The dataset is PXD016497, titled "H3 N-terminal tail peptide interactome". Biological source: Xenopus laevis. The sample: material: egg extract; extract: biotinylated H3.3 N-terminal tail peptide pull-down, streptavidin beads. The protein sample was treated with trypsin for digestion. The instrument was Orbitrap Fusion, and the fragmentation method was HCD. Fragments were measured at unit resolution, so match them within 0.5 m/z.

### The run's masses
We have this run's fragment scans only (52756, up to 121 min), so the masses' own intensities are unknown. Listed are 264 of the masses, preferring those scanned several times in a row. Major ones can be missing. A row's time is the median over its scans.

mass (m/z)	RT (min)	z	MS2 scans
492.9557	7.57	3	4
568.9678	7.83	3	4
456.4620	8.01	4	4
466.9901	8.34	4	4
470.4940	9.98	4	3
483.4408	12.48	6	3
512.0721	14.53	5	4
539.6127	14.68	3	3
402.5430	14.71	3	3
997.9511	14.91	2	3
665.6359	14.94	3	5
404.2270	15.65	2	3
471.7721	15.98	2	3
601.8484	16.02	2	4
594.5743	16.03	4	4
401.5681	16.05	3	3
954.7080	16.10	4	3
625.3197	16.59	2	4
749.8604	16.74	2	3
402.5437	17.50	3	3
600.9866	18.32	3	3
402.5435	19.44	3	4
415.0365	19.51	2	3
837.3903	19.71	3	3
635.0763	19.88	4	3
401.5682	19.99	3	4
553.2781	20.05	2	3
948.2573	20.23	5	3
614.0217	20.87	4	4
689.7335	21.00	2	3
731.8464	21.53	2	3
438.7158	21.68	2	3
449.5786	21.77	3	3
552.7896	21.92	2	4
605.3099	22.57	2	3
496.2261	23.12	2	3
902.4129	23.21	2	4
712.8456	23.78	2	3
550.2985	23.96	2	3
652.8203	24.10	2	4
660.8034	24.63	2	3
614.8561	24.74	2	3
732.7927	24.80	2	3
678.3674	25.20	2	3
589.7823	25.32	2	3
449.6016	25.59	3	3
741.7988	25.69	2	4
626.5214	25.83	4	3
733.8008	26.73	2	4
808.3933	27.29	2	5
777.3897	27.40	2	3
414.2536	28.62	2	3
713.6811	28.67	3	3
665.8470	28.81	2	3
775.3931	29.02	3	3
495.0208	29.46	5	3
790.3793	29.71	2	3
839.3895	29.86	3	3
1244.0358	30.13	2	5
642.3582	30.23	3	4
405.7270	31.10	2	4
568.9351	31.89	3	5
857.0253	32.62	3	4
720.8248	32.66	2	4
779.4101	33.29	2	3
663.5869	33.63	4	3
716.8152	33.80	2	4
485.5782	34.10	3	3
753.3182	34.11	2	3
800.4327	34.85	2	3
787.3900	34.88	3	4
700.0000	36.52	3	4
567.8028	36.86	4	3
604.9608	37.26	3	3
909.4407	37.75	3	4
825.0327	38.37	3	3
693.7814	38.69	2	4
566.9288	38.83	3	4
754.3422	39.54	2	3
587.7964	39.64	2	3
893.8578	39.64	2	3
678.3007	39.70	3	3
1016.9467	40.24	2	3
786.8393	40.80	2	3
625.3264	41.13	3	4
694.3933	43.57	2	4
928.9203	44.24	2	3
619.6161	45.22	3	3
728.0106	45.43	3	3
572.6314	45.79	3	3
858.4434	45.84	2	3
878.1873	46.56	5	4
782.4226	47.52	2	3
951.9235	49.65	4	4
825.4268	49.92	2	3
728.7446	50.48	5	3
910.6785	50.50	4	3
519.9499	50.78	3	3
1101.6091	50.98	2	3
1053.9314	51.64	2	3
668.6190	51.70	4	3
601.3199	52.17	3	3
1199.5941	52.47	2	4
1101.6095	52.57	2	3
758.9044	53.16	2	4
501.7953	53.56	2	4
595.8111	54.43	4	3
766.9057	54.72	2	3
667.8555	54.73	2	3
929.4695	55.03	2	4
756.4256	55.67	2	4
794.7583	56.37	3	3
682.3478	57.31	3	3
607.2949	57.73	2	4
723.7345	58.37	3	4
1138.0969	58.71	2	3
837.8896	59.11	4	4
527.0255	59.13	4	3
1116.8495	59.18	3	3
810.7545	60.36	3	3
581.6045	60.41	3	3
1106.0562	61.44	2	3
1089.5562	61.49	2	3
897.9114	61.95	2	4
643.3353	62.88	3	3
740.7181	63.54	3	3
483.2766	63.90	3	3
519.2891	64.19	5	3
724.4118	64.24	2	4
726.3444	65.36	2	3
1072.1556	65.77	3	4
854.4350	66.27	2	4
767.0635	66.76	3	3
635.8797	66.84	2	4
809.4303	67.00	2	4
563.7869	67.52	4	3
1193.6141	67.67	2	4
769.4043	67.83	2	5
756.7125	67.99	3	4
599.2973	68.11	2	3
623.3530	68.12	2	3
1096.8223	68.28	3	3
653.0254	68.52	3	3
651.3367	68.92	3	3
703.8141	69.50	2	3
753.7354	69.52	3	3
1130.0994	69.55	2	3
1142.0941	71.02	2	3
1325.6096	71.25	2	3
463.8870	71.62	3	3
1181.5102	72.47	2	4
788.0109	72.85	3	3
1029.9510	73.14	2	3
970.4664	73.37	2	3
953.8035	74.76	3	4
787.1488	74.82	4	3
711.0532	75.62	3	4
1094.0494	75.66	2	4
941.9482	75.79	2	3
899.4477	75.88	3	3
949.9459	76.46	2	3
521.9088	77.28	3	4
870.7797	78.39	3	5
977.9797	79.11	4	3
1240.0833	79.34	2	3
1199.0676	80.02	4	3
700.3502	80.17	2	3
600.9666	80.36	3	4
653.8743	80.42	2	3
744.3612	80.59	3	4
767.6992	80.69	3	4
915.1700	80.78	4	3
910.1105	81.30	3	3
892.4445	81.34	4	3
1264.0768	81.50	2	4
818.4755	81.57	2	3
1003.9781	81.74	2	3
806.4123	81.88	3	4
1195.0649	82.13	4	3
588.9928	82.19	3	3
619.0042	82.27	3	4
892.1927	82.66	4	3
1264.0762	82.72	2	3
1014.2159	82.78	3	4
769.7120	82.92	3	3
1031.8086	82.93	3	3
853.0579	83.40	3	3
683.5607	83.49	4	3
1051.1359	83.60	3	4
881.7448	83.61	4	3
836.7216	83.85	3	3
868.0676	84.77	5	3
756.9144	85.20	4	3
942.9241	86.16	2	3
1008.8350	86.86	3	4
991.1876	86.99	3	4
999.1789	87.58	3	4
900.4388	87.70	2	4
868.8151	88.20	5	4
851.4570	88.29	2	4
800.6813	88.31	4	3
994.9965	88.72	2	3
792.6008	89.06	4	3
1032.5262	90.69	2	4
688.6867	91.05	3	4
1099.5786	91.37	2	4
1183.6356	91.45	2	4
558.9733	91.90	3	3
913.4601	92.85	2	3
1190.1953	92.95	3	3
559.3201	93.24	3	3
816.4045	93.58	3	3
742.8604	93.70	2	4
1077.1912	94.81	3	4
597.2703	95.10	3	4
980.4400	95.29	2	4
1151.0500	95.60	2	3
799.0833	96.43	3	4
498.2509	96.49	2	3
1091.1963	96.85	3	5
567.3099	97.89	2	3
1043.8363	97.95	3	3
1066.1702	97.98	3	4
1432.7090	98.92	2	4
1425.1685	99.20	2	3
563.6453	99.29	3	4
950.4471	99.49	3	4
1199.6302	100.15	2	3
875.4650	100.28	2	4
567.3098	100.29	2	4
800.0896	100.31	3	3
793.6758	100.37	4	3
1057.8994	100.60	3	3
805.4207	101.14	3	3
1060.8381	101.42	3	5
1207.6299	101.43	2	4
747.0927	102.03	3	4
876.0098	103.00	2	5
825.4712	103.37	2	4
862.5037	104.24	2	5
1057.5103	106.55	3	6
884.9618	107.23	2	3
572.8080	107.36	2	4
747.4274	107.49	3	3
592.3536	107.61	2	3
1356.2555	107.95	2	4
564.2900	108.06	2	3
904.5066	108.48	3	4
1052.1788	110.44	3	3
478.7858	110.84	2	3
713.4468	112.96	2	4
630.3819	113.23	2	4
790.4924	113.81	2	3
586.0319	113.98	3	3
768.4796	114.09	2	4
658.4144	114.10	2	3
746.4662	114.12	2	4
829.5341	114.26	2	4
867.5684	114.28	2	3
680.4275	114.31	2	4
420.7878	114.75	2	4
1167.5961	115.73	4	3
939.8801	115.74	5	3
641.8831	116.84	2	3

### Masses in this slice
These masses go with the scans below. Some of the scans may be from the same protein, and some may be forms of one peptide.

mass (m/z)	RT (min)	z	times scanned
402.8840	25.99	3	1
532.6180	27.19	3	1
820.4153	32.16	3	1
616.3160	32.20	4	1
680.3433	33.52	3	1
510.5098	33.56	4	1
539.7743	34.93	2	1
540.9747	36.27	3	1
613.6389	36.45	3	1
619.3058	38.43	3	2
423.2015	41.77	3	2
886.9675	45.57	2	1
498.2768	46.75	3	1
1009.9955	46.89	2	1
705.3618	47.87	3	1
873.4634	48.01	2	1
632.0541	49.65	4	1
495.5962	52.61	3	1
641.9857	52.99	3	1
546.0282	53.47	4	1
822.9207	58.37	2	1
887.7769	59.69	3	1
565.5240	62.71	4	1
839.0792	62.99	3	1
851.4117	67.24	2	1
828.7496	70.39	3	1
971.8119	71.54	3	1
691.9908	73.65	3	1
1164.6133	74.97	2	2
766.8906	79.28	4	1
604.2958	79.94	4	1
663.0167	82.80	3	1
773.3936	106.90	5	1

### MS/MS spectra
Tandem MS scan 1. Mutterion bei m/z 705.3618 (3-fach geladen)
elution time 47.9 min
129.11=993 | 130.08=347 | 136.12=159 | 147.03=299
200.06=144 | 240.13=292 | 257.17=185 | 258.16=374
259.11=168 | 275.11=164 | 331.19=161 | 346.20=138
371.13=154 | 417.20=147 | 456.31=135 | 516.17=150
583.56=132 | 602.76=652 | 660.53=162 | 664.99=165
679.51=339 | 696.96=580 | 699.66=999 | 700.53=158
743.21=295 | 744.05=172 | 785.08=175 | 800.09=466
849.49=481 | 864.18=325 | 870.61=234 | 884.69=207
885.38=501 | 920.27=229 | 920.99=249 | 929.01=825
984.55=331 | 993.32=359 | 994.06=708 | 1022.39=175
Interpreted peaks: 147.03 y1, 275.11 y2, 346.20 y3, 417.20 y4, 679.51 y13++, 743.21 y14++, 800.09 y15++, 864.18 y16++, 929.01 y17++, 993.32 y18++, 258.16 b2, 785.08 b14++, 849.49 b15++, 885.38 b16++, 984.55 b18++, 129.11 y1-H2O, 257.17 y2-H2O, 240.13 b2-H2O, 516.17 b4 or y9++, 699.66 precursor-H2O+++
Best candidate: KEEELQAALARAEEEAAQK - 99%
Protein: Myosin-9 (myh9.L, O93522)

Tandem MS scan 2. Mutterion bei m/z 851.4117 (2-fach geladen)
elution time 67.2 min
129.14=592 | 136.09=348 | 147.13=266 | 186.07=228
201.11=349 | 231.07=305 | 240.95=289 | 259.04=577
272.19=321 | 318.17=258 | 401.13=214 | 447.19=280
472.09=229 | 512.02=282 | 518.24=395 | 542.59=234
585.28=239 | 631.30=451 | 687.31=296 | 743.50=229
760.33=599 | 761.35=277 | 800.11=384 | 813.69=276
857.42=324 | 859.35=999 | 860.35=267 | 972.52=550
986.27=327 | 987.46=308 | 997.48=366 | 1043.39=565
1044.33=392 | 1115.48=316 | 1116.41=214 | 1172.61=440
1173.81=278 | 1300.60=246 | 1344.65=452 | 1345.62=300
Interpreted peaks: 147.13 y1, 318.17 y3, 447.19 y4, 518.24 y5, 631.30 y6, 760.33 y7, 859.35 y8, 972.52 y9, 1043.39 y10, 1172.61 y11, 1344.65 y13, 259.04 b2, 129.14 y1-H2O, 186.07 y2-H2O, 240.95 b2-H2O, 512.02 b5-H2O, 231.07 a2, 761.35 y7 iso1, 860.35 y8 iso1, 1044.33 y10 iso1, 1345.62 y13 iso1
Best candidate: EEVGDEAIVELAENGK - 99%
Protein: Myosin-9 (myh9.L, O93522)

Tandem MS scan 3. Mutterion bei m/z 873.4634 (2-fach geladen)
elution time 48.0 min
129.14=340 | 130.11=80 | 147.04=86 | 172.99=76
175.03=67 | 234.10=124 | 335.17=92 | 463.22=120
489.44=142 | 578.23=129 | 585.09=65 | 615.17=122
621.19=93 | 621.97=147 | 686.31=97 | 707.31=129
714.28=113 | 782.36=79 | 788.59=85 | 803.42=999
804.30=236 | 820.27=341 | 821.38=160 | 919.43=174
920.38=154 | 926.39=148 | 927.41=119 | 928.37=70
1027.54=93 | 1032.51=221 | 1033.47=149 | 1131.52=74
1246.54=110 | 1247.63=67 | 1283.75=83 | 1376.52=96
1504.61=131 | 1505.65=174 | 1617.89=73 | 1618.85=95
Interpreted peaks: 147.04 y1, 234.10 y2, 335.17 y3, 463.22 y4, 578.23 y5, 707.31 y6, 820.27 y7, 919.43 y8, 1032.51 y9, 1131.52 y10, 1246.54 y11, 1504.61 y13, 1617.89 y14, 615.17 b5, 714.28 b6, 926.39 b8, 585.09 b10++, 1283.75 b11, 129.14 y1-H2O, 686.31 a6, 821.38 y7 iso1, 1033.47 y9 iso1, 1247.63 y11 iso1
Best candidate: KLEEDVLVLEDQTSK - 99%
Protein: a variant or close relative of Myosin-9 (myh9.L, O93522)

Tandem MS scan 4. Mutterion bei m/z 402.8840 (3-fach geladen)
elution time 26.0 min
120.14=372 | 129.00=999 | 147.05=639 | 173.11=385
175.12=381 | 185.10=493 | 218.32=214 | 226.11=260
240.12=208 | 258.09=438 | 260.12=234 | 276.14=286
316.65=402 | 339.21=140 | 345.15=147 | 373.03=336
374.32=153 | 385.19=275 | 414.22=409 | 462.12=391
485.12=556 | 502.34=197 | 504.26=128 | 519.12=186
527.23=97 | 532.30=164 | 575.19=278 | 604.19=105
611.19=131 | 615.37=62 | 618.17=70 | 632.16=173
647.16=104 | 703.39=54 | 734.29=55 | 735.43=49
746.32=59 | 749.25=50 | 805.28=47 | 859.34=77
Interpreted peaks: 147.05 y1, 462.12 y4, 575.19 y5, 345.15 y6++, 519.12 b4, 260.12 b4++, 632.16 b5, 316.65 b5++, 373.03 b6++, 129.00 y1-H2O, 615.37 b5-NH3, 258.09 b2-H2O or y2-H2O, 276.14 y2 or b2, 120.14 imm F
Best candidate: KFDQLLGEEK - 99%
Protein: Myosin-9 (myh9.L, O93522)

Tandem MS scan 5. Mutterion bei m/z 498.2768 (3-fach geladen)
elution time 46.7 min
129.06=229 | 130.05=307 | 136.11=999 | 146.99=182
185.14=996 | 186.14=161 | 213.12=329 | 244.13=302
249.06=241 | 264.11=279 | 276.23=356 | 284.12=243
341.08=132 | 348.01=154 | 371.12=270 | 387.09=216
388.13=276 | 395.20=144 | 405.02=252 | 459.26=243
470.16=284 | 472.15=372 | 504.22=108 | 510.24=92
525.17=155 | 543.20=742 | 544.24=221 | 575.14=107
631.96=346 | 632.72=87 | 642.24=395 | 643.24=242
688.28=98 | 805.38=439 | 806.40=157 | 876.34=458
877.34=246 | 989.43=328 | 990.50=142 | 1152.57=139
Interpreted peaks: 146.99 y1, 284.12 y2, 371.12 y3, 472.15 y4, 543.20 y5, 642.24 y6, 805.38 y7, 876.34 y8, 989.43 y9, 1152.57 y10, 213.12 b2, 341.08 b3, 504.22 b4, 688.28 b6, 129.06 y1-H2O, 130.05 y1-NH3, 525.17 y5-H2O, 185.14 a2, 136.11 imm Y, 544.24 y5 iso1, 806.40 y7 iso1, 877.34 y8 iso1, 990.50 y9 iso1
Best candidate: VIQYLAYVATSHK - 99%
Protein: Myosin-9 (myh9.L, O93522)

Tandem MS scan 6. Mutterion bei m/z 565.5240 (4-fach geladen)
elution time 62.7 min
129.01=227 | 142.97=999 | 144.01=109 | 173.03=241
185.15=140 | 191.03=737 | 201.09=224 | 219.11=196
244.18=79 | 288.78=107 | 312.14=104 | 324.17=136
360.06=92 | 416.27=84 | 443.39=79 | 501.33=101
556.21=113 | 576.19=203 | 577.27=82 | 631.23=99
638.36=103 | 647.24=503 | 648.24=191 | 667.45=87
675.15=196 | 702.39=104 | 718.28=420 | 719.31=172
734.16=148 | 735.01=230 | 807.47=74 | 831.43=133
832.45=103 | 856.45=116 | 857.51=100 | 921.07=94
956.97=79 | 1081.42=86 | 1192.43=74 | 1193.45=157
Interpreted peaks: 360.06 y3, 576.19 y5, 288.78 y5++, 647.24 y6, 324.17 y6++, 718.28 y7, 831.43 y8, 416.27 y8++, 734.16 y13++, 856.45 y15++, 921.07 y16++, 956.97 y17++, 219.11 b2, 129.01 y1-H2O, 191.03 a2, 577.27 y5 iso1, 648.24 y6 iso1, 719.31 y7 iso1
Best candidate: SMEAEMIHLQEELAASERGK - 99%
Protein: a variant or close relative of Myosin-9 (myh9.L, O93522)

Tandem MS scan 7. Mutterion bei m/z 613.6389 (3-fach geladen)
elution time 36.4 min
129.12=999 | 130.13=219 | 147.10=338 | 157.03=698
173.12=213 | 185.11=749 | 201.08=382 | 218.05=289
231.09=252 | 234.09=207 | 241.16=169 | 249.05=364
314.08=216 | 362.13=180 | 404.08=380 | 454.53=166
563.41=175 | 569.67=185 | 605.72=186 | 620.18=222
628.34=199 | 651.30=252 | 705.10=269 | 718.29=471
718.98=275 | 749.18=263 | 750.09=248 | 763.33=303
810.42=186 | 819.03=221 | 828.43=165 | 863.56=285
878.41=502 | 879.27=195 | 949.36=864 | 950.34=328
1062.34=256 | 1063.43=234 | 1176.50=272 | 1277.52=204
Interpreted peaks: 147.10 y1, 234.09 y2, 362.13 y3, 620.18 y5, 749.18 y6, 878.41 y7, 949.36 y8, 1062.34 y9, 1176.50 y10, 1277.52 y11, 763.33 y13++, 863.56 y15++, 185.11 b2, 314.08 b3, 231.09 b4++, 129.12 y1-H2O, 819.03 y14-H2O++, 157.03 a2, 879.27 y7 iso1, 950.34 y8 iso1
Best candidate: IAEFTTNLAEEEEKSK - 99%
Protein: a variant or close relative of Myosin-9 (myh9.L, O93522)

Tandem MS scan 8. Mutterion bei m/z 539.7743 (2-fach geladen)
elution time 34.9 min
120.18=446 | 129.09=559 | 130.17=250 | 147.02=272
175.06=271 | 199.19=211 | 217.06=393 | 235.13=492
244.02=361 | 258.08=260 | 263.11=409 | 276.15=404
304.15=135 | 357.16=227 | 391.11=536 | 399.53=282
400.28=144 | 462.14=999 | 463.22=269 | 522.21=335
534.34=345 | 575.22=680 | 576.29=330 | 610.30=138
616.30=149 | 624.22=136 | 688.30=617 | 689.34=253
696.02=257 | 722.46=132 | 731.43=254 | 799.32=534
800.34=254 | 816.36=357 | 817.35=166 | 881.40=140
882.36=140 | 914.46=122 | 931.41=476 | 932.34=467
Compared with scan 4, the neutral mass is about 128.10 Da lighter. The peaks in common include that scan's y1, y4 and y5. Moved by the same mass: scan 4's b4 to 391.11 (b3 here).
Interpreted peaks: 147.02 y1, 276.15 y2, 462.14 y4, 575.22 y5, 688.30 y6, 816.36 y7, 931.41 y8, 263.11 b2, 391.11 b3, 129.09 y1-H2O, 258.08 y2-H2O, 235.13 a2, 914.46 y8-NH3 or b8-H2O, 463.22 y4 iso1, 576.29 y5 iso1, 689.34 y6 iso1, 817.35 y7 iso1
Best candidate: FDQLLGEEK - 99%
Protein: Myosin-9 (myh9.L, O93522)

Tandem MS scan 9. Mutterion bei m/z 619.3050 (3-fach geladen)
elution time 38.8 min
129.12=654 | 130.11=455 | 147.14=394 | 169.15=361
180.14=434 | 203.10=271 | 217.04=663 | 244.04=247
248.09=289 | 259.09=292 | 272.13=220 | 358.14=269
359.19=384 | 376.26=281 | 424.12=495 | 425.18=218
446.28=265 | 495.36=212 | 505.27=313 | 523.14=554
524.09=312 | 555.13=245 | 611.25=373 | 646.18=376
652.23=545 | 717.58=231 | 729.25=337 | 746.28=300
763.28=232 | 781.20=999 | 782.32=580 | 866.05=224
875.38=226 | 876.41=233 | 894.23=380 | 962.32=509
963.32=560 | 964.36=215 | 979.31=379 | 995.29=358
Interpreted peaks: 147.14 y1, 248.09 y2, 376.26 y3, 505.27 y4, 746.28 y6, 875.38 y7, 962.32 y8, 424.12 b4, 523.14 b5, 652.23 b6, 781.20 b7, 894.23 b8, 358.14 y3-H2O, 763.28 b7-H2O, 876.41 b8-H2O, 782.32 b7 iso1
Best candidate: HSQAVEELSEQLEQTK - 99%
Protein: Myosin-9 (myh9.L, O93522)

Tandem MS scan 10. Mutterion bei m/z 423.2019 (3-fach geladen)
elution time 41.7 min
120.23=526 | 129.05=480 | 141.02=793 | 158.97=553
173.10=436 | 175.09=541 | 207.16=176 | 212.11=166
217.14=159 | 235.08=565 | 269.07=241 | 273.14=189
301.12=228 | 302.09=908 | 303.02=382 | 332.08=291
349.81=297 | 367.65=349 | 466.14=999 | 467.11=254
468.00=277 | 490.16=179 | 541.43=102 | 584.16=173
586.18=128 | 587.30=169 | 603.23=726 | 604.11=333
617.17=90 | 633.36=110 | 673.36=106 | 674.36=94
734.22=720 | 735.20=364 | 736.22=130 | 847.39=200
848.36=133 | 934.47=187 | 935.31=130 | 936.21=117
Interpreted peaks: 175.09 y1, 466.14 y4, 603.23 y5, 302.09 y5++, 734.22 y6, 367.65 y6++, 847.39 y7, 934.47 y8, 468.00 y8++, 541.43 y9++, 586.18 y5-NH3, 158.97 a2, 467.11 y4 iso1, 604.11 y5 iso1, 735.20 y6 iso1, 848.36 y7 iso1, 935.31 y8 iso1
Best candidate: ADFSIMHYAGR - 99%
Protein: a variant or close relative of Myosin-9 (myh9.L, O93522)

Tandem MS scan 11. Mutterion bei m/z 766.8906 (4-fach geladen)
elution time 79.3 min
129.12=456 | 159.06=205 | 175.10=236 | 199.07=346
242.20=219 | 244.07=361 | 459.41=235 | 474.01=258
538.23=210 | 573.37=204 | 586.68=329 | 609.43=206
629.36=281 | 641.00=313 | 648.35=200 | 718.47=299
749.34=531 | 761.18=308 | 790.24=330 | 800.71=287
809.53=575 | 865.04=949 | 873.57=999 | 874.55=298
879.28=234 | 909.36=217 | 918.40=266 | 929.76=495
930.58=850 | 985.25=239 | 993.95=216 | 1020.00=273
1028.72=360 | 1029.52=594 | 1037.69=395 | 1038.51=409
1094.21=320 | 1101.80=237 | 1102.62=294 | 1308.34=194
Interpreted peaks: 790.24 y6, 918.40 y7, 809.53 y13++, 873.57 y14++, 929.76 y15++, 993.95 y16++, 1037.69 y17++, 1101.80 y18++, 648.35 b6, 749.34 b7, 129.12 y1-H2O
Best candidate: LGKDFSTIESQLQDTQELLQEETRQK - 90%
Protein: a variant or close relative of Myosin-9 (myh9.L, O93522)

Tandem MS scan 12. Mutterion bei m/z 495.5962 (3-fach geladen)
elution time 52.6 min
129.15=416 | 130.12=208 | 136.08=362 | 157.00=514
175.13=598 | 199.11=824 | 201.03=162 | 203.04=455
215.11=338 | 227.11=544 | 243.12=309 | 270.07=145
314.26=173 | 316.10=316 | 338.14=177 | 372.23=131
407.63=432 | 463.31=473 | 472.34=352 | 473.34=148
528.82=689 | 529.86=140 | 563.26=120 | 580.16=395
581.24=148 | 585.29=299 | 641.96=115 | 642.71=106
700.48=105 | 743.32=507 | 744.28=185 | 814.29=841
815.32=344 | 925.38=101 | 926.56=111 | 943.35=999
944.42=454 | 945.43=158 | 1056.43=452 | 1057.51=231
Interpreted peaks: 175.13 y1, 338.14 y2, 580.16 y4, 743.32 y5, 814.29 y6, 407.63 y6++, 943.35 y7, 472.34 y7++, 1056.43 y8, 528.82 y8++, 585.29 y9++, 641.96 y10++, 203.04 b2, 316.10 b3, 157.00 y1-H2O, 563.26 y4-NH3, 925.38 y7-H2O, 136.08 imm Y, 581.24 y4 iso1, 744.28 y5 iso1, 815.32 y6 iso1, 944.42 y7 iso1, 1057.51 y8 iso1
Best candidate: SDLLLEAYNKYR - 99%
Protein: Myosin-9 (myh9.L, O93522)

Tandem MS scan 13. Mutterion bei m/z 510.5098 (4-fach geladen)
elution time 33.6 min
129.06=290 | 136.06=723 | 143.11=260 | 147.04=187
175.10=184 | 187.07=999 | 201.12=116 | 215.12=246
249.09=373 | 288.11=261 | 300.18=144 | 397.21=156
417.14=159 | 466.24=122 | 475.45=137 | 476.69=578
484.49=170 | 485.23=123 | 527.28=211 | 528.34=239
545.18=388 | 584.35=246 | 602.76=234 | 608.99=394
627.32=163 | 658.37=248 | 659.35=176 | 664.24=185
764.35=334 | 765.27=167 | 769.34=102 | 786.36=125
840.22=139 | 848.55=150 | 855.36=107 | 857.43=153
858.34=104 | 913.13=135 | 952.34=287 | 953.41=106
Interpreted peaks: 175.10 y1, 288.11 y2, 417.14 y3, 545.18 y4, 658.37 y5, 786.36 y6, 857.43 y7, 848.55 y14++, 913.13 y15++, 608.99 y15+++, 215.12 b2, 627.32 b11++, 528.34 y4-NH3, 769.34 y6-NH3, 187.07 a2, 527.28 b9++ or y4-H2O, 858.34 y7 iso1
Best candidate: TLEDEARTHEAQIQEIR - 99%
Protein: a variant or close relative of Myosin-9 (myh9.L, O93522)

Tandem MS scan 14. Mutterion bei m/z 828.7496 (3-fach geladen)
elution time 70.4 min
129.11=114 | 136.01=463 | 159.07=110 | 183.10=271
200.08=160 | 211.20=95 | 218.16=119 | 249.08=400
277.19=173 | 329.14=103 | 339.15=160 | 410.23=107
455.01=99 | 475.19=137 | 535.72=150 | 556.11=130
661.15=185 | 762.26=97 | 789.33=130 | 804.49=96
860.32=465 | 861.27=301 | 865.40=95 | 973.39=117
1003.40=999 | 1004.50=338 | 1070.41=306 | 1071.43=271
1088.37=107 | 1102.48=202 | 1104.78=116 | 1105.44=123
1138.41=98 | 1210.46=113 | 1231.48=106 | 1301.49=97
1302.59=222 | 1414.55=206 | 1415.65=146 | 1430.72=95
Interpreted peaks: 218.16 y2, 475.19 y4, 661.15 y6, 789.33 y7, 860.32 y8, 973.39 y9, 1070.41 y10, 535.72 y10++, 1104.78 y19++, 277.19 b2, 1414.55 b11, 200.08 y2-H2O, 249.08 a2, 136.01 imm Y, 159.07 imm W, 861.27 y8 iso1, 1415.65 b11 iso1
Best candidate: YLYVDRNYVNNPLAQADWAAK - 90%
Protein: a variant or close relative of Myosin-9 (myh9.L, O93522)

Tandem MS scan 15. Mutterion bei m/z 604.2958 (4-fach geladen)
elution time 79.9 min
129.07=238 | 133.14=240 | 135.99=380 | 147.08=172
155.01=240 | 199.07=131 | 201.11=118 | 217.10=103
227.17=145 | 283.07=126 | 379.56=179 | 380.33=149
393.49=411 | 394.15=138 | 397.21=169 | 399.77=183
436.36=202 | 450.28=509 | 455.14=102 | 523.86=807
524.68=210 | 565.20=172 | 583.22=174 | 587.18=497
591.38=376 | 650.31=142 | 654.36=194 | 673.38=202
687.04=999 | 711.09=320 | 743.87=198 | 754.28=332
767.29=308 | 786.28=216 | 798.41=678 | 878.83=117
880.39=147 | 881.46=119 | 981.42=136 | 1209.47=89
Interpreted peaks: 147.08 y1, 397.21 y3, 199.07 y3++, 583.22 y5, 654.36 y6, 798.41 y8, 399.77 y8++, 767.29 y19+++, 201.11 b3++, 786.28 b6, 393.49 b6++, 450.28 b7++, 523.86 b8++, 1209.47 b9, 687.04 b10++, 673.38 b17+++, 129.07 y1-H2O, 565.20 y5-H2O, 217.10 a2, 135.99 imm Y
Best candidate: DERTFHIFYYLMSGAGEHLK - 99%
Protein: Myosin-9 (myh9.L, O93522)

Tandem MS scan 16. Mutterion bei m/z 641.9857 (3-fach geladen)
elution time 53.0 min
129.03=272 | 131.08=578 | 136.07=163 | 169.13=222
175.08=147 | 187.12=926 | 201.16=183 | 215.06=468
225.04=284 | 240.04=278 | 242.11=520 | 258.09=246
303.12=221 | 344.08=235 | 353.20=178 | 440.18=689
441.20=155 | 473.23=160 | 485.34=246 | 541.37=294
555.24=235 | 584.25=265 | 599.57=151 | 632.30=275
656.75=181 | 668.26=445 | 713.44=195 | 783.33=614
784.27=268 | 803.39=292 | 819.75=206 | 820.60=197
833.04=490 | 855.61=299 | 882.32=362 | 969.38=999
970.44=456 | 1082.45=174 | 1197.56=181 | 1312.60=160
Interpreted peaks: 175.08 y1, 303.12 y2, 440.18 y3, 555.24 y4, 668.26 y5, 783.33 y6, 882.32 y7, 969.38 y8, 485.34 y8++, 1082.45 y9, 1197.56 y10, 599.57 y10++, 1312.60 y11, 656.75 y11++, 713.44 y12++, 242.11 b2, 833.04 y14-H2O++, 225.04 b2-NH3, 353.20 b3-NH3, 584.25 a5, 441.20 y3 iso1, 784.27 y6 iso1, 970.44 y8 iso1
Best candidate: LQQELDDISVDLDHQR - 99%
Protein: Myosin-9 (myh9.L, O93522)

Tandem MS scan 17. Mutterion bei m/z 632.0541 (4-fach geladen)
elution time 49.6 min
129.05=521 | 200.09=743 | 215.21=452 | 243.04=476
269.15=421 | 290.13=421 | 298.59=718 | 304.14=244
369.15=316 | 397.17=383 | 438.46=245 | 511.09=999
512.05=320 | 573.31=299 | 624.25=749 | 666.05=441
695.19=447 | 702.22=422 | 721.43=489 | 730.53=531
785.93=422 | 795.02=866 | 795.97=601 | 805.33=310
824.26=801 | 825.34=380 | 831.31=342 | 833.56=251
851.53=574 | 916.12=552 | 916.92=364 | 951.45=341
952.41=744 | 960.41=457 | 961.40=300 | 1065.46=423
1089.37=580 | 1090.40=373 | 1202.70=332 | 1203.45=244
Interpreted peaks: 573.31 y5, 702.22 y6, 831.31 y7, 960.41 y8, 1089.37 y9, 666.05 y11++, 730.53 y12++, 795.02 y13++, 851.53 y14++, 916.12 y15++, 951.45 y16++, 1065.46 y18++, 269.15 b2, 397.17 b3, 511.09 b4, 624.25 b5, 695.19 b6, 824.26 b7, 369.15 a3, 304.14 b5-H2O++ or b5-NH3++, 438.46 y11-H2O+++ or y11-NH3+++, 512.05 b4 iso1, 825.34 b7 iso1, 961.40 y8 iso1, 1090.40 y9 iso1
Best candidate: MHQNIAELEEQLEEEEAARQK - 99%
Protein: a variant or close relative of Myosin-9 (myh9.L, O93522)

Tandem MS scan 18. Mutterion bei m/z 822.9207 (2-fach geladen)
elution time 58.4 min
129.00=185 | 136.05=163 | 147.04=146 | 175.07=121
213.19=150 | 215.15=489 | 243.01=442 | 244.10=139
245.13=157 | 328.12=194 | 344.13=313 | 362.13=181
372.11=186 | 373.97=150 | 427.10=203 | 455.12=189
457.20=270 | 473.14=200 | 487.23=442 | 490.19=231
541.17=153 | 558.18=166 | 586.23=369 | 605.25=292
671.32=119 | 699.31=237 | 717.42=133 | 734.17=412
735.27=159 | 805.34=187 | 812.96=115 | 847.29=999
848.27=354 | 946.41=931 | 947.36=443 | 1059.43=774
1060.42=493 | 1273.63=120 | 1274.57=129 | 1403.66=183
Interpreted peaks: 147.04 y1, 362.13 y3, 490.19 y4, 605.25 y5, 734.17 y6, 847.29 y7, 946.41 y8, 1059.43 y9, 1273.63 y11, 243.01 b2, 372.11 b3, 487.23 b4, 586.23 b5, 699.31 b6, 129.00 y1-H2O, 473.14 y4-NH3, 215.15 a2, 344.13 a3, 558.18 a5, 671.32 a6, 735.27 y6 iso1, 848.27 y7 iso1, 947.36 y8 iso1, 1060.42 y9 iso1
Best candidate: LEEDVLVLEDQNTK - 99%
Protein: Myosin-9 (myh9.L, O93522)

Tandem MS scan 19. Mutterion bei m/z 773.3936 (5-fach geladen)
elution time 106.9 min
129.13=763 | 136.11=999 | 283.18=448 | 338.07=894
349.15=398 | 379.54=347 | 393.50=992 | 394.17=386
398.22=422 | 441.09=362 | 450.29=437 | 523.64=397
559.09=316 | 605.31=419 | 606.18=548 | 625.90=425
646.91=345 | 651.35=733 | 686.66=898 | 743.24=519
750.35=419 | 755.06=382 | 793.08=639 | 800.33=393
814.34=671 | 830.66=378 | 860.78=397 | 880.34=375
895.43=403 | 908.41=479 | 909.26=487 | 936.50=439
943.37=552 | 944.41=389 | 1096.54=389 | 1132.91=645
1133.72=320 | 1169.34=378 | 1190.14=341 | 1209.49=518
Interpreted peaks: 338.07 y2, 743.24 y5, 814.34 y6, 943.37 y7, 450.29 b7++, 523.64 b8++, 1209.49 b9, 605.31 b9++, 686.66 b10++, 860.78 b22+++, 1132.91 y20++ or b29+++, 136.11 imm Y, 944.41 y7 iso1
Best candidate: DERTFHIFYYLLSGAGEHLQSDLLLEAYNKYR isolated at M+1 - 85%; else anything else - 15%
Protein: a variant or close relative of Myosin-9 (myh9.L, O93522)

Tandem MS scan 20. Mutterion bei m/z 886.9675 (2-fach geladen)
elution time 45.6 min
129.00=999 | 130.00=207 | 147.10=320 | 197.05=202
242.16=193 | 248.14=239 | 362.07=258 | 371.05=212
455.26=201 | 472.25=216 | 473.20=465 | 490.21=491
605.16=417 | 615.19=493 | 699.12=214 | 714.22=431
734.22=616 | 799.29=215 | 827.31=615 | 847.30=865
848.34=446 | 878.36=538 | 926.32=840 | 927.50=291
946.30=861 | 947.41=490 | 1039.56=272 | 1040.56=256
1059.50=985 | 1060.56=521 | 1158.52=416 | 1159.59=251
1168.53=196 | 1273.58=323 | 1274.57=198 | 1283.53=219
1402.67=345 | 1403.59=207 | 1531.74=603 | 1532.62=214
Compared with scan 18, the neutral mass is about 128.09 Da heavier. Shared peaks include that scan's y3, y4, y5, y6, y7, y8, y9 and y11. Moved by the same mass: scan 18's b2 to 371.05 (b3 here), b4 to 615.19 (b5 here), b5 to 714.22 (b6 here), b6 to 827.31 (b7 here).
Interpreted peaks: 147.10 y1, 248.14 y2, 362.07 y3, 490.21 y4, 605.16 y5, 734.22 y6, 847.30 y7, 946.30 y8, 1059.50 y9, 1158.52 y10, 1273.58 y11, 1402.67 y12, 1531.74 y13, 242.16 b2, 371.05 b3, 615.19 b5, 714.22 b6, 827.31 b7, 926.32 b8, 1039.56 b9, 1168.53 b10, 1283.53 b11, 129.00 y1-H2O, 472.25 a4, 799.29 a7, 848.34 y7 iso1, 927.50 b8 iso1, 947.41 y8 iso1, 1060.56 y9 iso1, 1159.59 y10 iso1, 1274.57 y11 iso1, 1403.59 y12 iso1, 1532.62 y13 iso1
Best candidate: KLEEDVLVLEDQNTK - 99%
Protein: Myosin-9 (myh9.L, O93522)

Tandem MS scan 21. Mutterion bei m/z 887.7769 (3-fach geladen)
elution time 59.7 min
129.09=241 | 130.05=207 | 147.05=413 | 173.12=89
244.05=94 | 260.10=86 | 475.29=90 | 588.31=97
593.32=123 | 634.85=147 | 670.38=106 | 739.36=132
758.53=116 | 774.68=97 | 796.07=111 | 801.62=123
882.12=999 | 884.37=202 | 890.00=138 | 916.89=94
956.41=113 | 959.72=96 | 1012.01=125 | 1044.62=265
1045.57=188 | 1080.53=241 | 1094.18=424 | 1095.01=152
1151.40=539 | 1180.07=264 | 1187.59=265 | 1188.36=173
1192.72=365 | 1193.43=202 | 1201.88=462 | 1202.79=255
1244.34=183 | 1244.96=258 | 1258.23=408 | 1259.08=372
Interpreted peaks: 147.05 y1, 260.10 y2, 475.29 y4, 588.31 y10++, 739.36 y13++, 884.37 b7, 1044.62 b18++, 1094.18 b19++, 1151.40 b20++, 1201.88 b21++, 1258.23 b22++, 129.09 y1-H2O, 634.85 b11-H2O++, 670.38 b12-H2O++, 1192.72 b21-H2O++, 593.32 b10++ or y16+++, 801.62 b21+++ or y21-H2O+++, 882.12 precursor-H2O+++
Best candidate: LQRELEDATETAEAMNREVNTLK - 90%
Protein: a variant or close relative of Myosin-9 (myh9.L, O93522)

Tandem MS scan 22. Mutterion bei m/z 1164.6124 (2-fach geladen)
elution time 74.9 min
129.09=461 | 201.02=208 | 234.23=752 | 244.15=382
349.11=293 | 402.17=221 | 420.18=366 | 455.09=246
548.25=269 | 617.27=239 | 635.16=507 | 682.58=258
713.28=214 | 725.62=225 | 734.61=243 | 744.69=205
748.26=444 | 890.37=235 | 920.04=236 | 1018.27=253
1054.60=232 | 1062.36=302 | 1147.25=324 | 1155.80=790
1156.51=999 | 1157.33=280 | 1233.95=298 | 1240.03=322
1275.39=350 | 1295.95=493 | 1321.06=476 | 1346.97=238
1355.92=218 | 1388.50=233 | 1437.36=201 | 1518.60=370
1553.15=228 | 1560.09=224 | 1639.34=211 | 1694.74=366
Interpreted peaks: 234.23 y2, 349.11 y3, 420.18 y4, 548.25 y5, 635.16 y6, 748.26 y7, 1062.36 y10, 1275.39 y12, 455.09 b4, 734.61 b13++, 129.09 y1-H2O, 402.17 y4-H2O, 617.27 y6-H2O, 682.58 b6 or b12-NH3++, 1155.80 precursor-H2O++, 1156.51 precursor-NH3++
Best candidate: ANRLQVELENVNSLLSQADSK - 99%
Protein: a variant or close relative of Myosin-9 (myh9.L, O93522)

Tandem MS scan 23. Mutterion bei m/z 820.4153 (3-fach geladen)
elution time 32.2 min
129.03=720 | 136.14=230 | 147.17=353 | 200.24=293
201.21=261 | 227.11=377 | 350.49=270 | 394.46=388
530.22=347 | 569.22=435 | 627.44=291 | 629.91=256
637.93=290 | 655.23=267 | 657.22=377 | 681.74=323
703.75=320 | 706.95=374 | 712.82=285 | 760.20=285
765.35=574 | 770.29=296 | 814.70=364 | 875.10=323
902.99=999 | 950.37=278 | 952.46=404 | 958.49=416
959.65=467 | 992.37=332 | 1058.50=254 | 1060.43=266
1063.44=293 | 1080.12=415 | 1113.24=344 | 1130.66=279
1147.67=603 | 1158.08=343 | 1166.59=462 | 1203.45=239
Interpreted peaks: 147.17 y1, 902.99 y16++, 959.65 y17++, 1080.12 y19++, 200.24 b2, 655.23 b6, 129.03 y1-H2O, 950.37 y17-H2O++, 712.82 b13-H2O++, 627.44 a6, 1130.66 y10 or y20++
Best candidate: KATLQIDQMNADLNAERSNAQK - 90%
Protein: a variant or close relative of Myosin-9 (myh9.L, O93522)

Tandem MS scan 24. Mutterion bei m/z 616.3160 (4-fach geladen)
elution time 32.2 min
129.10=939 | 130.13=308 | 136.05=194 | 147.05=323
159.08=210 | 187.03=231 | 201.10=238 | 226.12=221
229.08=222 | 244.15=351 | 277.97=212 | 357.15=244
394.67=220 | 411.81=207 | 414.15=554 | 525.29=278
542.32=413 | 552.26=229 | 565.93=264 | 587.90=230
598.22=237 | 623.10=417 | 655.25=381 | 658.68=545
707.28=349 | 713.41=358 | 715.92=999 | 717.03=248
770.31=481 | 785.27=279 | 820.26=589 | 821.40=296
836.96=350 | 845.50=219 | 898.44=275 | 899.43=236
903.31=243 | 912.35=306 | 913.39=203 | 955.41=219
Interpreted peaks: 147.05 y1, 903.31 y8, 565.93 y10++, 623.10 y11++, 658.68 y12++, 715.92 y13++, 845.50 y15++, 414.15 b4, 542.32 b5, 655.25 b6, 770.31 b7, 898.44 b8, 525.29 b5-NH3
Best candidate: KATLQIDQMNADLNAERSNAQK isolated at M+3 - 99%
Protein: a variant or close relative of Myosin-9 (myh9.L, O93522)

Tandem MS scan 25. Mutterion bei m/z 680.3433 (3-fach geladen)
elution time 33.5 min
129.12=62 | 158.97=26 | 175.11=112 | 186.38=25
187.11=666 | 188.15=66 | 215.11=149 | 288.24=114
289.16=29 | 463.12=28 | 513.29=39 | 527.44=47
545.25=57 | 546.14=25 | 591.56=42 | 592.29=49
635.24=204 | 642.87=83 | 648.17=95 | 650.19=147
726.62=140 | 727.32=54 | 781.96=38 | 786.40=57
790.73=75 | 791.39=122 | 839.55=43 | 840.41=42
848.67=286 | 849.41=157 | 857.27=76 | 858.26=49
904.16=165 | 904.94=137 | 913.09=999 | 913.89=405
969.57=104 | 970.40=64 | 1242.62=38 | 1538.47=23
Same neutral mass as scan 13, in a different charge state and at about the same time. Recurring here: that scan's b2, y1, y2, y4, y6, y14++ and y15++.
Interpreted peaks: 175.11 y1, 288.24 y2, 545.25 y4, 786.40 y6, 726.62 y12++, 791.39 y13++, 848.67 y14++, 913.09 y15++, 969.57 y16++, 215.11 b2, 781.96 y13-H2O++, 904.16 y15-H2O++, 187.11 a2, 546.14 y4 iso1
Best candidate: TLEDEARTHEAQIQEIR - 99%
Protein: a variant or close relative of Myosin-9 (myh9.L, O93522)

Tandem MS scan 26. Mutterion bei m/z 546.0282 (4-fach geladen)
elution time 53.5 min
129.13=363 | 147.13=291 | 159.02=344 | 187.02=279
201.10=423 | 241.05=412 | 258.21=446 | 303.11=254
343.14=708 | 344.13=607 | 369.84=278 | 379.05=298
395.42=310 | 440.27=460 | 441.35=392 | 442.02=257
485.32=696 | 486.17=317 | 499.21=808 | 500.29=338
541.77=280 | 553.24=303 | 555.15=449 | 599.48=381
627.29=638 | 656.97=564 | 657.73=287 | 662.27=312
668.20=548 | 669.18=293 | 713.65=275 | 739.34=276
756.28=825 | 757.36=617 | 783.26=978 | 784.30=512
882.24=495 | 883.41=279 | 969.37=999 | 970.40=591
Against scan 16, the neutral mass is about 257.15 Da heavier. The peaks in common include that scan's y5, y6, y7, y8, y8++, y10++, y11++ and y12++. Shifted by that mass: scan 16's b2 to 499.21 (b4 here).
Interpreted peaks: 303.11 y2, 440.27 y3, 555.15 y4, 668.20 y5, 783.26 y6, 882.24 y7, 442.02 y7++, 969.37 y8, 485.32 y8++, 599.48 y10++, 656.97 y11++, 713.65 y12++, 499.21 b4, 627.29 b5, 756.28 b6, 379.05 b6++, 739.34 b6-NH3, 369.84 b6-H2O++, 343.14 a3, 500.29 b4 iso1, 669.18 y5 iso1, 784.30 y6 iso1, 883.41 y7 iso1, 970.40 y8 iso1
Best candidate: TRLQQELDDISVDLDHQR - 99%
Protein: Myosin-9 (myh9.L, O93522)

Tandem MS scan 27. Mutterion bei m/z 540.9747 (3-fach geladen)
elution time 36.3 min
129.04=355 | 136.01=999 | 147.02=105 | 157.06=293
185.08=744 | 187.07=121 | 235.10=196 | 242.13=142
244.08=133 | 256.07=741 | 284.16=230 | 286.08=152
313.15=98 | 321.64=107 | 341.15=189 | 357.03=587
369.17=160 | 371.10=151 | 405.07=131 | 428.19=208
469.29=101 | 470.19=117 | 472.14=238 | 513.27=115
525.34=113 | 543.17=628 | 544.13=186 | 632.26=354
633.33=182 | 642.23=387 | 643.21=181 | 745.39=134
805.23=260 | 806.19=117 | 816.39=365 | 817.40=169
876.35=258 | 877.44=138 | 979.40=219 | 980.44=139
Relative to scan 5, this peptide measures about 128.09 Da heavier. The peaks in common include that scan's y1, y2, y3, y4, y5, y6, y7 and y8. Shifted by that mass: scan 5's b2 to 341.15 (b3 here), b3 to 469.29 (b4 here), b4 to 632.26 (b5 here), b6 to 816.39 (b7 here).
Interpreted peaks: 147.02 y1, 284.16 y2, 371.10 y3, 472.14 y4, 543.17 y5, 642.23 y6, 321.64 y6++, 805.23 y7, 876.35 y8, 341.15 b3, 469.29 b4, 235.10 b4++, 632.26 b5, 745.39 b6, 816.39 b7, 979.40 b8, 129.04 y1-H2O, 313.15 a3, 136.01 imm Y, 544.13 y5 iso1, 633.33 b5 iso1, 643.21 y6 iso1, 806.19 y7 iso1, 817.40 b7 iso1, 877.44 y8 iso1, 980.44 b8 iso1
Best candidate: KVIQYLAYVATSHK - 99%
Protein: Myosin-9 (myh9.L, O93522)

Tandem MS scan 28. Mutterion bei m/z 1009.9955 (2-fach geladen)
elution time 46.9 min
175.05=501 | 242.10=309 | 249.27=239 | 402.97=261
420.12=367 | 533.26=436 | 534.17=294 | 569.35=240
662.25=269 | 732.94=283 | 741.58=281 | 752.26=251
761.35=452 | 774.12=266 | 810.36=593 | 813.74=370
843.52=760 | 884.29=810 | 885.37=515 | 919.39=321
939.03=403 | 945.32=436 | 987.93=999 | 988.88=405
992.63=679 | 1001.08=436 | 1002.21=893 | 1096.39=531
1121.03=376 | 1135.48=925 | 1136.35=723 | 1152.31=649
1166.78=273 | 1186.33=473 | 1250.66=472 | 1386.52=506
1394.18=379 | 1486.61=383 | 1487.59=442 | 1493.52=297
Interpreted peaks: 175.05 y1, 420.12 y3, 533.26 y4, 662.25 y5, 1135.48 y10, 1250.66 y11, 242.10 b2, 884.29 b7, 1486.61 b13, 752.26 b6-NH3, 1001.08 precursor-H2O++, 885.37 b7 iso1, 1136.35 y10 iso1, 1487.59 b13 iso1
Best candidate: LQRELEDATETAEIMNR - 99%
Protein: Myosin-9 (myh9.L, O93522)

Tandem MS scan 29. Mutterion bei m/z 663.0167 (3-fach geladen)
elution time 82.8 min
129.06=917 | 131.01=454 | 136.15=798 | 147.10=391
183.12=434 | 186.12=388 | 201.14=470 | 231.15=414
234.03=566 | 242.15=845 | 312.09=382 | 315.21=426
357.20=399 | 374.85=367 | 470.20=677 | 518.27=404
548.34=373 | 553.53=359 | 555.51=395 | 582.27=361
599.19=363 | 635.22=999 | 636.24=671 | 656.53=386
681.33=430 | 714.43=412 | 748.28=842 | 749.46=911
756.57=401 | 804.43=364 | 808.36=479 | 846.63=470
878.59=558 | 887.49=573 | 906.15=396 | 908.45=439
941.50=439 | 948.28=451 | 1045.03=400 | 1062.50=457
Against scan 22, this peptide measures about 341.18 Da lighter. The peaks in common include that scan's y2, y5, y6, y7 and y10.
Interpreted peaks: 147.10 y1, 234.03 y2, 548.34 y5, 635.22 y6, 748.28 y7, 948.28 y9, 1062.50 y10, 242.15 b2, 470.20 b4, 129.06 y1-H2O, 808.36 b7-H2O
Best candidate: LQVELENVNSLLSQADSK - 99%
Protein: a variant or close relative of Myosin-9 (myh9.L, O93522)

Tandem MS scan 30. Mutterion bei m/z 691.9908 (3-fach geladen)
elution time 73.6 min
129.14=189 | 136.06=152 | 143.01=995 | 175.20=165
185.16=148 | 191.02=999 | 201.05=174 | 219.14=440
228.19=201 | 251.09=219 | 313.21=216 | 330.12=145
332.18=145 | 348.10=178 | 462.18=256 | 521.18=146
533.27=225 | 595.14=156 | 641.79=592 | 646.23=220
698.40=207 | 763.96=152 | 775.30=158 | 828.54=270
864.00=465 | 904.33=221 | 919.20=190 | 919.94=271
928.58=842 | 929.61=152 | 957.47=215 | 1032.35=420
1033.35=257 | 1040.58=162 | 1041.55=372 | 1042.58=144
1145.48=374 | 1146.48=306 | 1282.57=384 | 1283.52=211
Relative to scan 6, the neutral mass is about 185.12 Da lighter. Shared peaks include scan 6's b2. Shifted by that mass, divided by the ion's charge: scan 6's y6 to 462.18 (y4 here), y7 to 533.27 (y5 here), y8 to 646.23 (y6 here), y13++ to 641.79 (y11++ here), y15++ to 763.96 (y13++ here).
Interpreted peaks: 462.18 y4, 533.27 y5, 646.23 y6, 775.30 y7, 904.33 y8, 1032.35 y9, 1145.48 y10, 1282.57 y11, 641.79 y11++, 698.40 y12++, 763.96 y13++, 828.54 y14++, 864.00 y15++, 928.58 y16++, 219.14 b2, 348.10 b3, 330.12 b3-H2O, 191.02 a2, 1033.35 y9 iso1, 1146.48 y10 iso1, 1283.52 y11 iso1
Best candidate: SMEAEMIHLQEELAASER - 99%
Protein: a variant or close relative of Myosin-9 (myh9.L, O93522)

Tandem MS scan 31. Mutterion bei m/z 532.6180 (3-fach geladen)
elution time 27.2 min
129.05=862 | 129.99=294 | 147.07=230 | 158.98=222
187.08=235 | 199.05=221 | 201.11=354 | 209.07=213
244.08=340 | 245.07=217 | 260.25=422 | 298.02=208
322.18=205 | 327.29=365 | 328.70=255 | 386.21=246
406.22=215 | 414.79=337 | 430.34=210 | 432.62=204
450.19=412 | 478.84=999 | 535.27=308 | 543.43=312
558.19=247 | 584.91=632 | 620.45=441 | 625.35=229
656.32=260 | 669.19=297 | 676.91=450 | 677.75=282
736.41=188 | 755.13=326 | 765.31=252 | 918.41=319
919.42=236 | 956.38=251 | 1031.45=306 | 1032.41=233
Interpreted peaks: 147.07 y1, 260.25 y2, 918.41 y7, 1031.45 y8, 584.91 y9++, 620.45 y10++, 676.91 y11++, 755.13 y13++, 244.08 b3, 669.19 b12++, 129.05 y1-H2O, 919.42 y7 iso1, 1032.41 y8 iso1
Best candidate: SGVLAHLEEERDLK - 99%
Protein: Myosin-9 (myh9.L, O93522)

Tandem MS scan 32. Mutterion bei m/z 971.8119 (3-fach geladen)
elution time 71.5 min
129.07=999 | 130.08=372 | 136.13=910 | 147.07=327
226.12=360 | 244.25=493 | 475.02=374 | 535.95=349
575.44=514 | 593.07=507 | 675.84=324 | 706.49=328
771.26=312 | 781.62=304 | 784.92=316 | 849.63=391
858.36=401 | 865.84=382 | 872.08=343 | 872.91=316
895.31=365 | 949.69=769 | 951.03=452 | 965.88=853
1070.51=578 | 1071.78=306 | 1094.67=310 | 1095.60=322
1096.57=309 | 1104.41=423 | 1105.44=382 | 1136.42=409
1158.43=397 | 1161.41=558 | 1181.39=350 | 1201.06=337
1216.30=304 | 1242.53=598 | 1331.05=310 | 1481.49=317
Against scan 14, this peptide measures about 429.19 Da heavier. Shared peaks include that scan's y4, y10 and y19++.
Interpreted peaks: 147.07 y1, 475.02 y4, 1070.51 y10, 1104.41 y19++, 1161.41 y20++, 1242.53 y21++, 593.07 b5, 865.84 b14++, 965.88 precursor-H2O+++, 136.13 imm Y
Best candidate: DADKYLYVDRNYVNNPLAQADWAAK - 90%
Protein: a variant or close relative of Myosin-9 (myh9.L, O93522)

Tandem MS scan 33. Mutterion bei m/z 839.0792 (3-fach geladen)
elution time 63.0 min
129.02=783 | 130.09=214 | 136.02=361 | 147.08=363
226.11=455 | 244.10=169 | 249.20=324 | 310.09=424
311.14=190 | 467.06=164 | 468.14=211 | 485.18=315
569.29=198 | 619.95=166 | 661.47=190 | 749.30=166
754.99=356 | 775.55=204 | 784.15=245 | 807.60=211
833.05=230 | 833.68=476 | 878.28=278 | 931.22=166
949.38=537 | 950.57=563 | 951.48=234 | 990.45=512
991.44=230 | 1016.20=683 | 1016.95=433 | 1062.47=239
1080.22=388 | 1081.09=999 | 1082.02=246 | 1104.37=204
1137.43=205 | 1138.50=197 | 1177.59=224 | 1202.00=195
Against scan 7, this peptide measures about 676.32 Da heavier. Shared peaks include that scan's y1, y6, y7, y8 and y9. Moved by the same mass, divided by the ion's charge: scan 7's b3 to 990.45 (b8 here), b4++ to 569.29 (b9++ here), y15++ to 1202.00 (y20++ here).
Interpreted peaks: 147.08 y1, 749.30 y6, 878.28 y7, 949.38 y8, 1062.47 y9, 1202.00 y20++, 990.45 b8, 1137.43 b9, 569.29 b9++, 619.95 b10++, 784.15 b13++, 129.02 y1-H2O, 661.47 b11-H2O++, 249.20 a2, 833.05 precursor-H2O+++, 136.02 imm Y, 991.44 b8 iso1
Best candidate: LYEDRIAEFTTNLAEEEEKSK - 90%
Protein: a variant or close relative of Myosin-9 (myh9.L, O93522)

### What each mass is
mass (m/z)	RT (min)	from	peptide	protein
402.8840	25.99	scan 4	KFDQLLGEEK	myh9.L
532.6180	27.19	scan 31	SGVLAHLEEERDLK	myh9.L
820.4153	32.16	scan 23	KATLQIDQMNADLNAERSNAQK	a variant or close relative of myh9.L
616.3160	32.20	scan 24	KATLQIDQMNADLNAERSNAQK isolated at M+3	a variant or close relative of myh9.L
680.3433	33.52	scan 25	TLEDEARTHEAQIQEIR	a variant or close relative of myh9.L
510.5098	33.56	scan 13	TLEDEARTHEAQIQEIR	a variant or close relative of myh9.L
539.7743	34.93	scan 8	FDQLLGEEK	myh9.L
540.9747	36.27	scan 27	KVIQYLAYVATSHK	myh9.L
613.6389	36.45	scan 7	IAEFTTNLAEEEEKSK	a variant or close relative of myh9.L
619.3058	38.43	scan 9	HSQAVEELSEQLEQTK	myh9.L
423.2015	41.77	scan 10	ADFSIMHYAGR	a variant or close relative of myh9.L
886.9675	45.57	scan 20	KLEEDVLVLEDQNTK	myh9.L
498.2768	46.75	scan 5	VIQYLAYVATSHK	myh9.L
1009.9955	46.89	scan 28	LQRELEDATETAEIMNR	myh9.L
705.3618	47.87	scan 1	KEEELQAALARAEEEAAQK	myh9.L
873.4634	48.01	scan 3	KLEEDVLVLEDQTSK	a variant or close relative of myh9.L
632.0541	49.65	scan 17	MHQNIAELEEQLEEEEAARQK	a variant or close relative of myh9.L
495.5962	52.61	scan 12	SDLLLEAYNKYR	myh9.L
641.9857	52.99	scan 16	LQQELDDISVDLDHQR	myh9.L
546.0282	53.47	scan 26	TRLQQELDDISVDLDHQR	myh9.L
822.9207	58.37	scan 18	LEEDVLVLEDQNTK	myh9.L
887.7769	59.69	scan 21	LQRELEDATETAEAMNREVNTLK	a variant or close relative of myh9.L
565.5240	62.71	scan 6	SMEAEMIHLQEELAASERGK	a variant or close relative of myh9.L
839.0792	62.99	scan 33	LYEDRIAEFTTNLAEEEEKSK	a variant or close relative of myh9.L
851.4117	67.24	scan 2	EEVGDEAIVELAENGK	myh9.L
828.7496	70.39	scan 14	YLYVDRNYVNNPLAQADWAAK	a variant or close relative of myh9.L
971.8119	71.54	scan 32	DADKYLYVDRNYVNNPLAQADWAAK	a variant or close relative of myh9.L
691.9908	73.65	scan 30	SMEAEMIHLQEELAASER	a variant or close relative of myh9.L
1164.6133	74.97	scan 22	ANRLQVELENVNSLLSQADSK	a variant or close relative of myh9.L
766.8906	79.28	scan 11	LGKDFSTIESQLQDTQELLQEETRQK	a variant or close relative of myh9.L
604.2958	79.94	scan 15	DERTFHIFYYLMSGAGEHLK	myh9.L
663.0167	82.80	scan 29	LQVELENVNSLLSQADSK	a variant or close relative of myh9.L
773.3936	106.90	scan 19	DERTFHIFYYLLSGAGEHLQSDLLLEAYNKYR isolated at M+1	a variant or close relative of myh9.L

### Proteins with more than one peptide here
- Scans 1, 2, 3, 4, 5, 6, 7, 8, 9, 10, 11, 12, 13, 14, 15, 16, 17, 18, 19, 20, 21, 22, 23, 24, 25, 26, 27, 28, 29, 30, 31, 32 and 33: 31 peptides of Myosin-9 (myh9.L, O93522) or of its close relatives.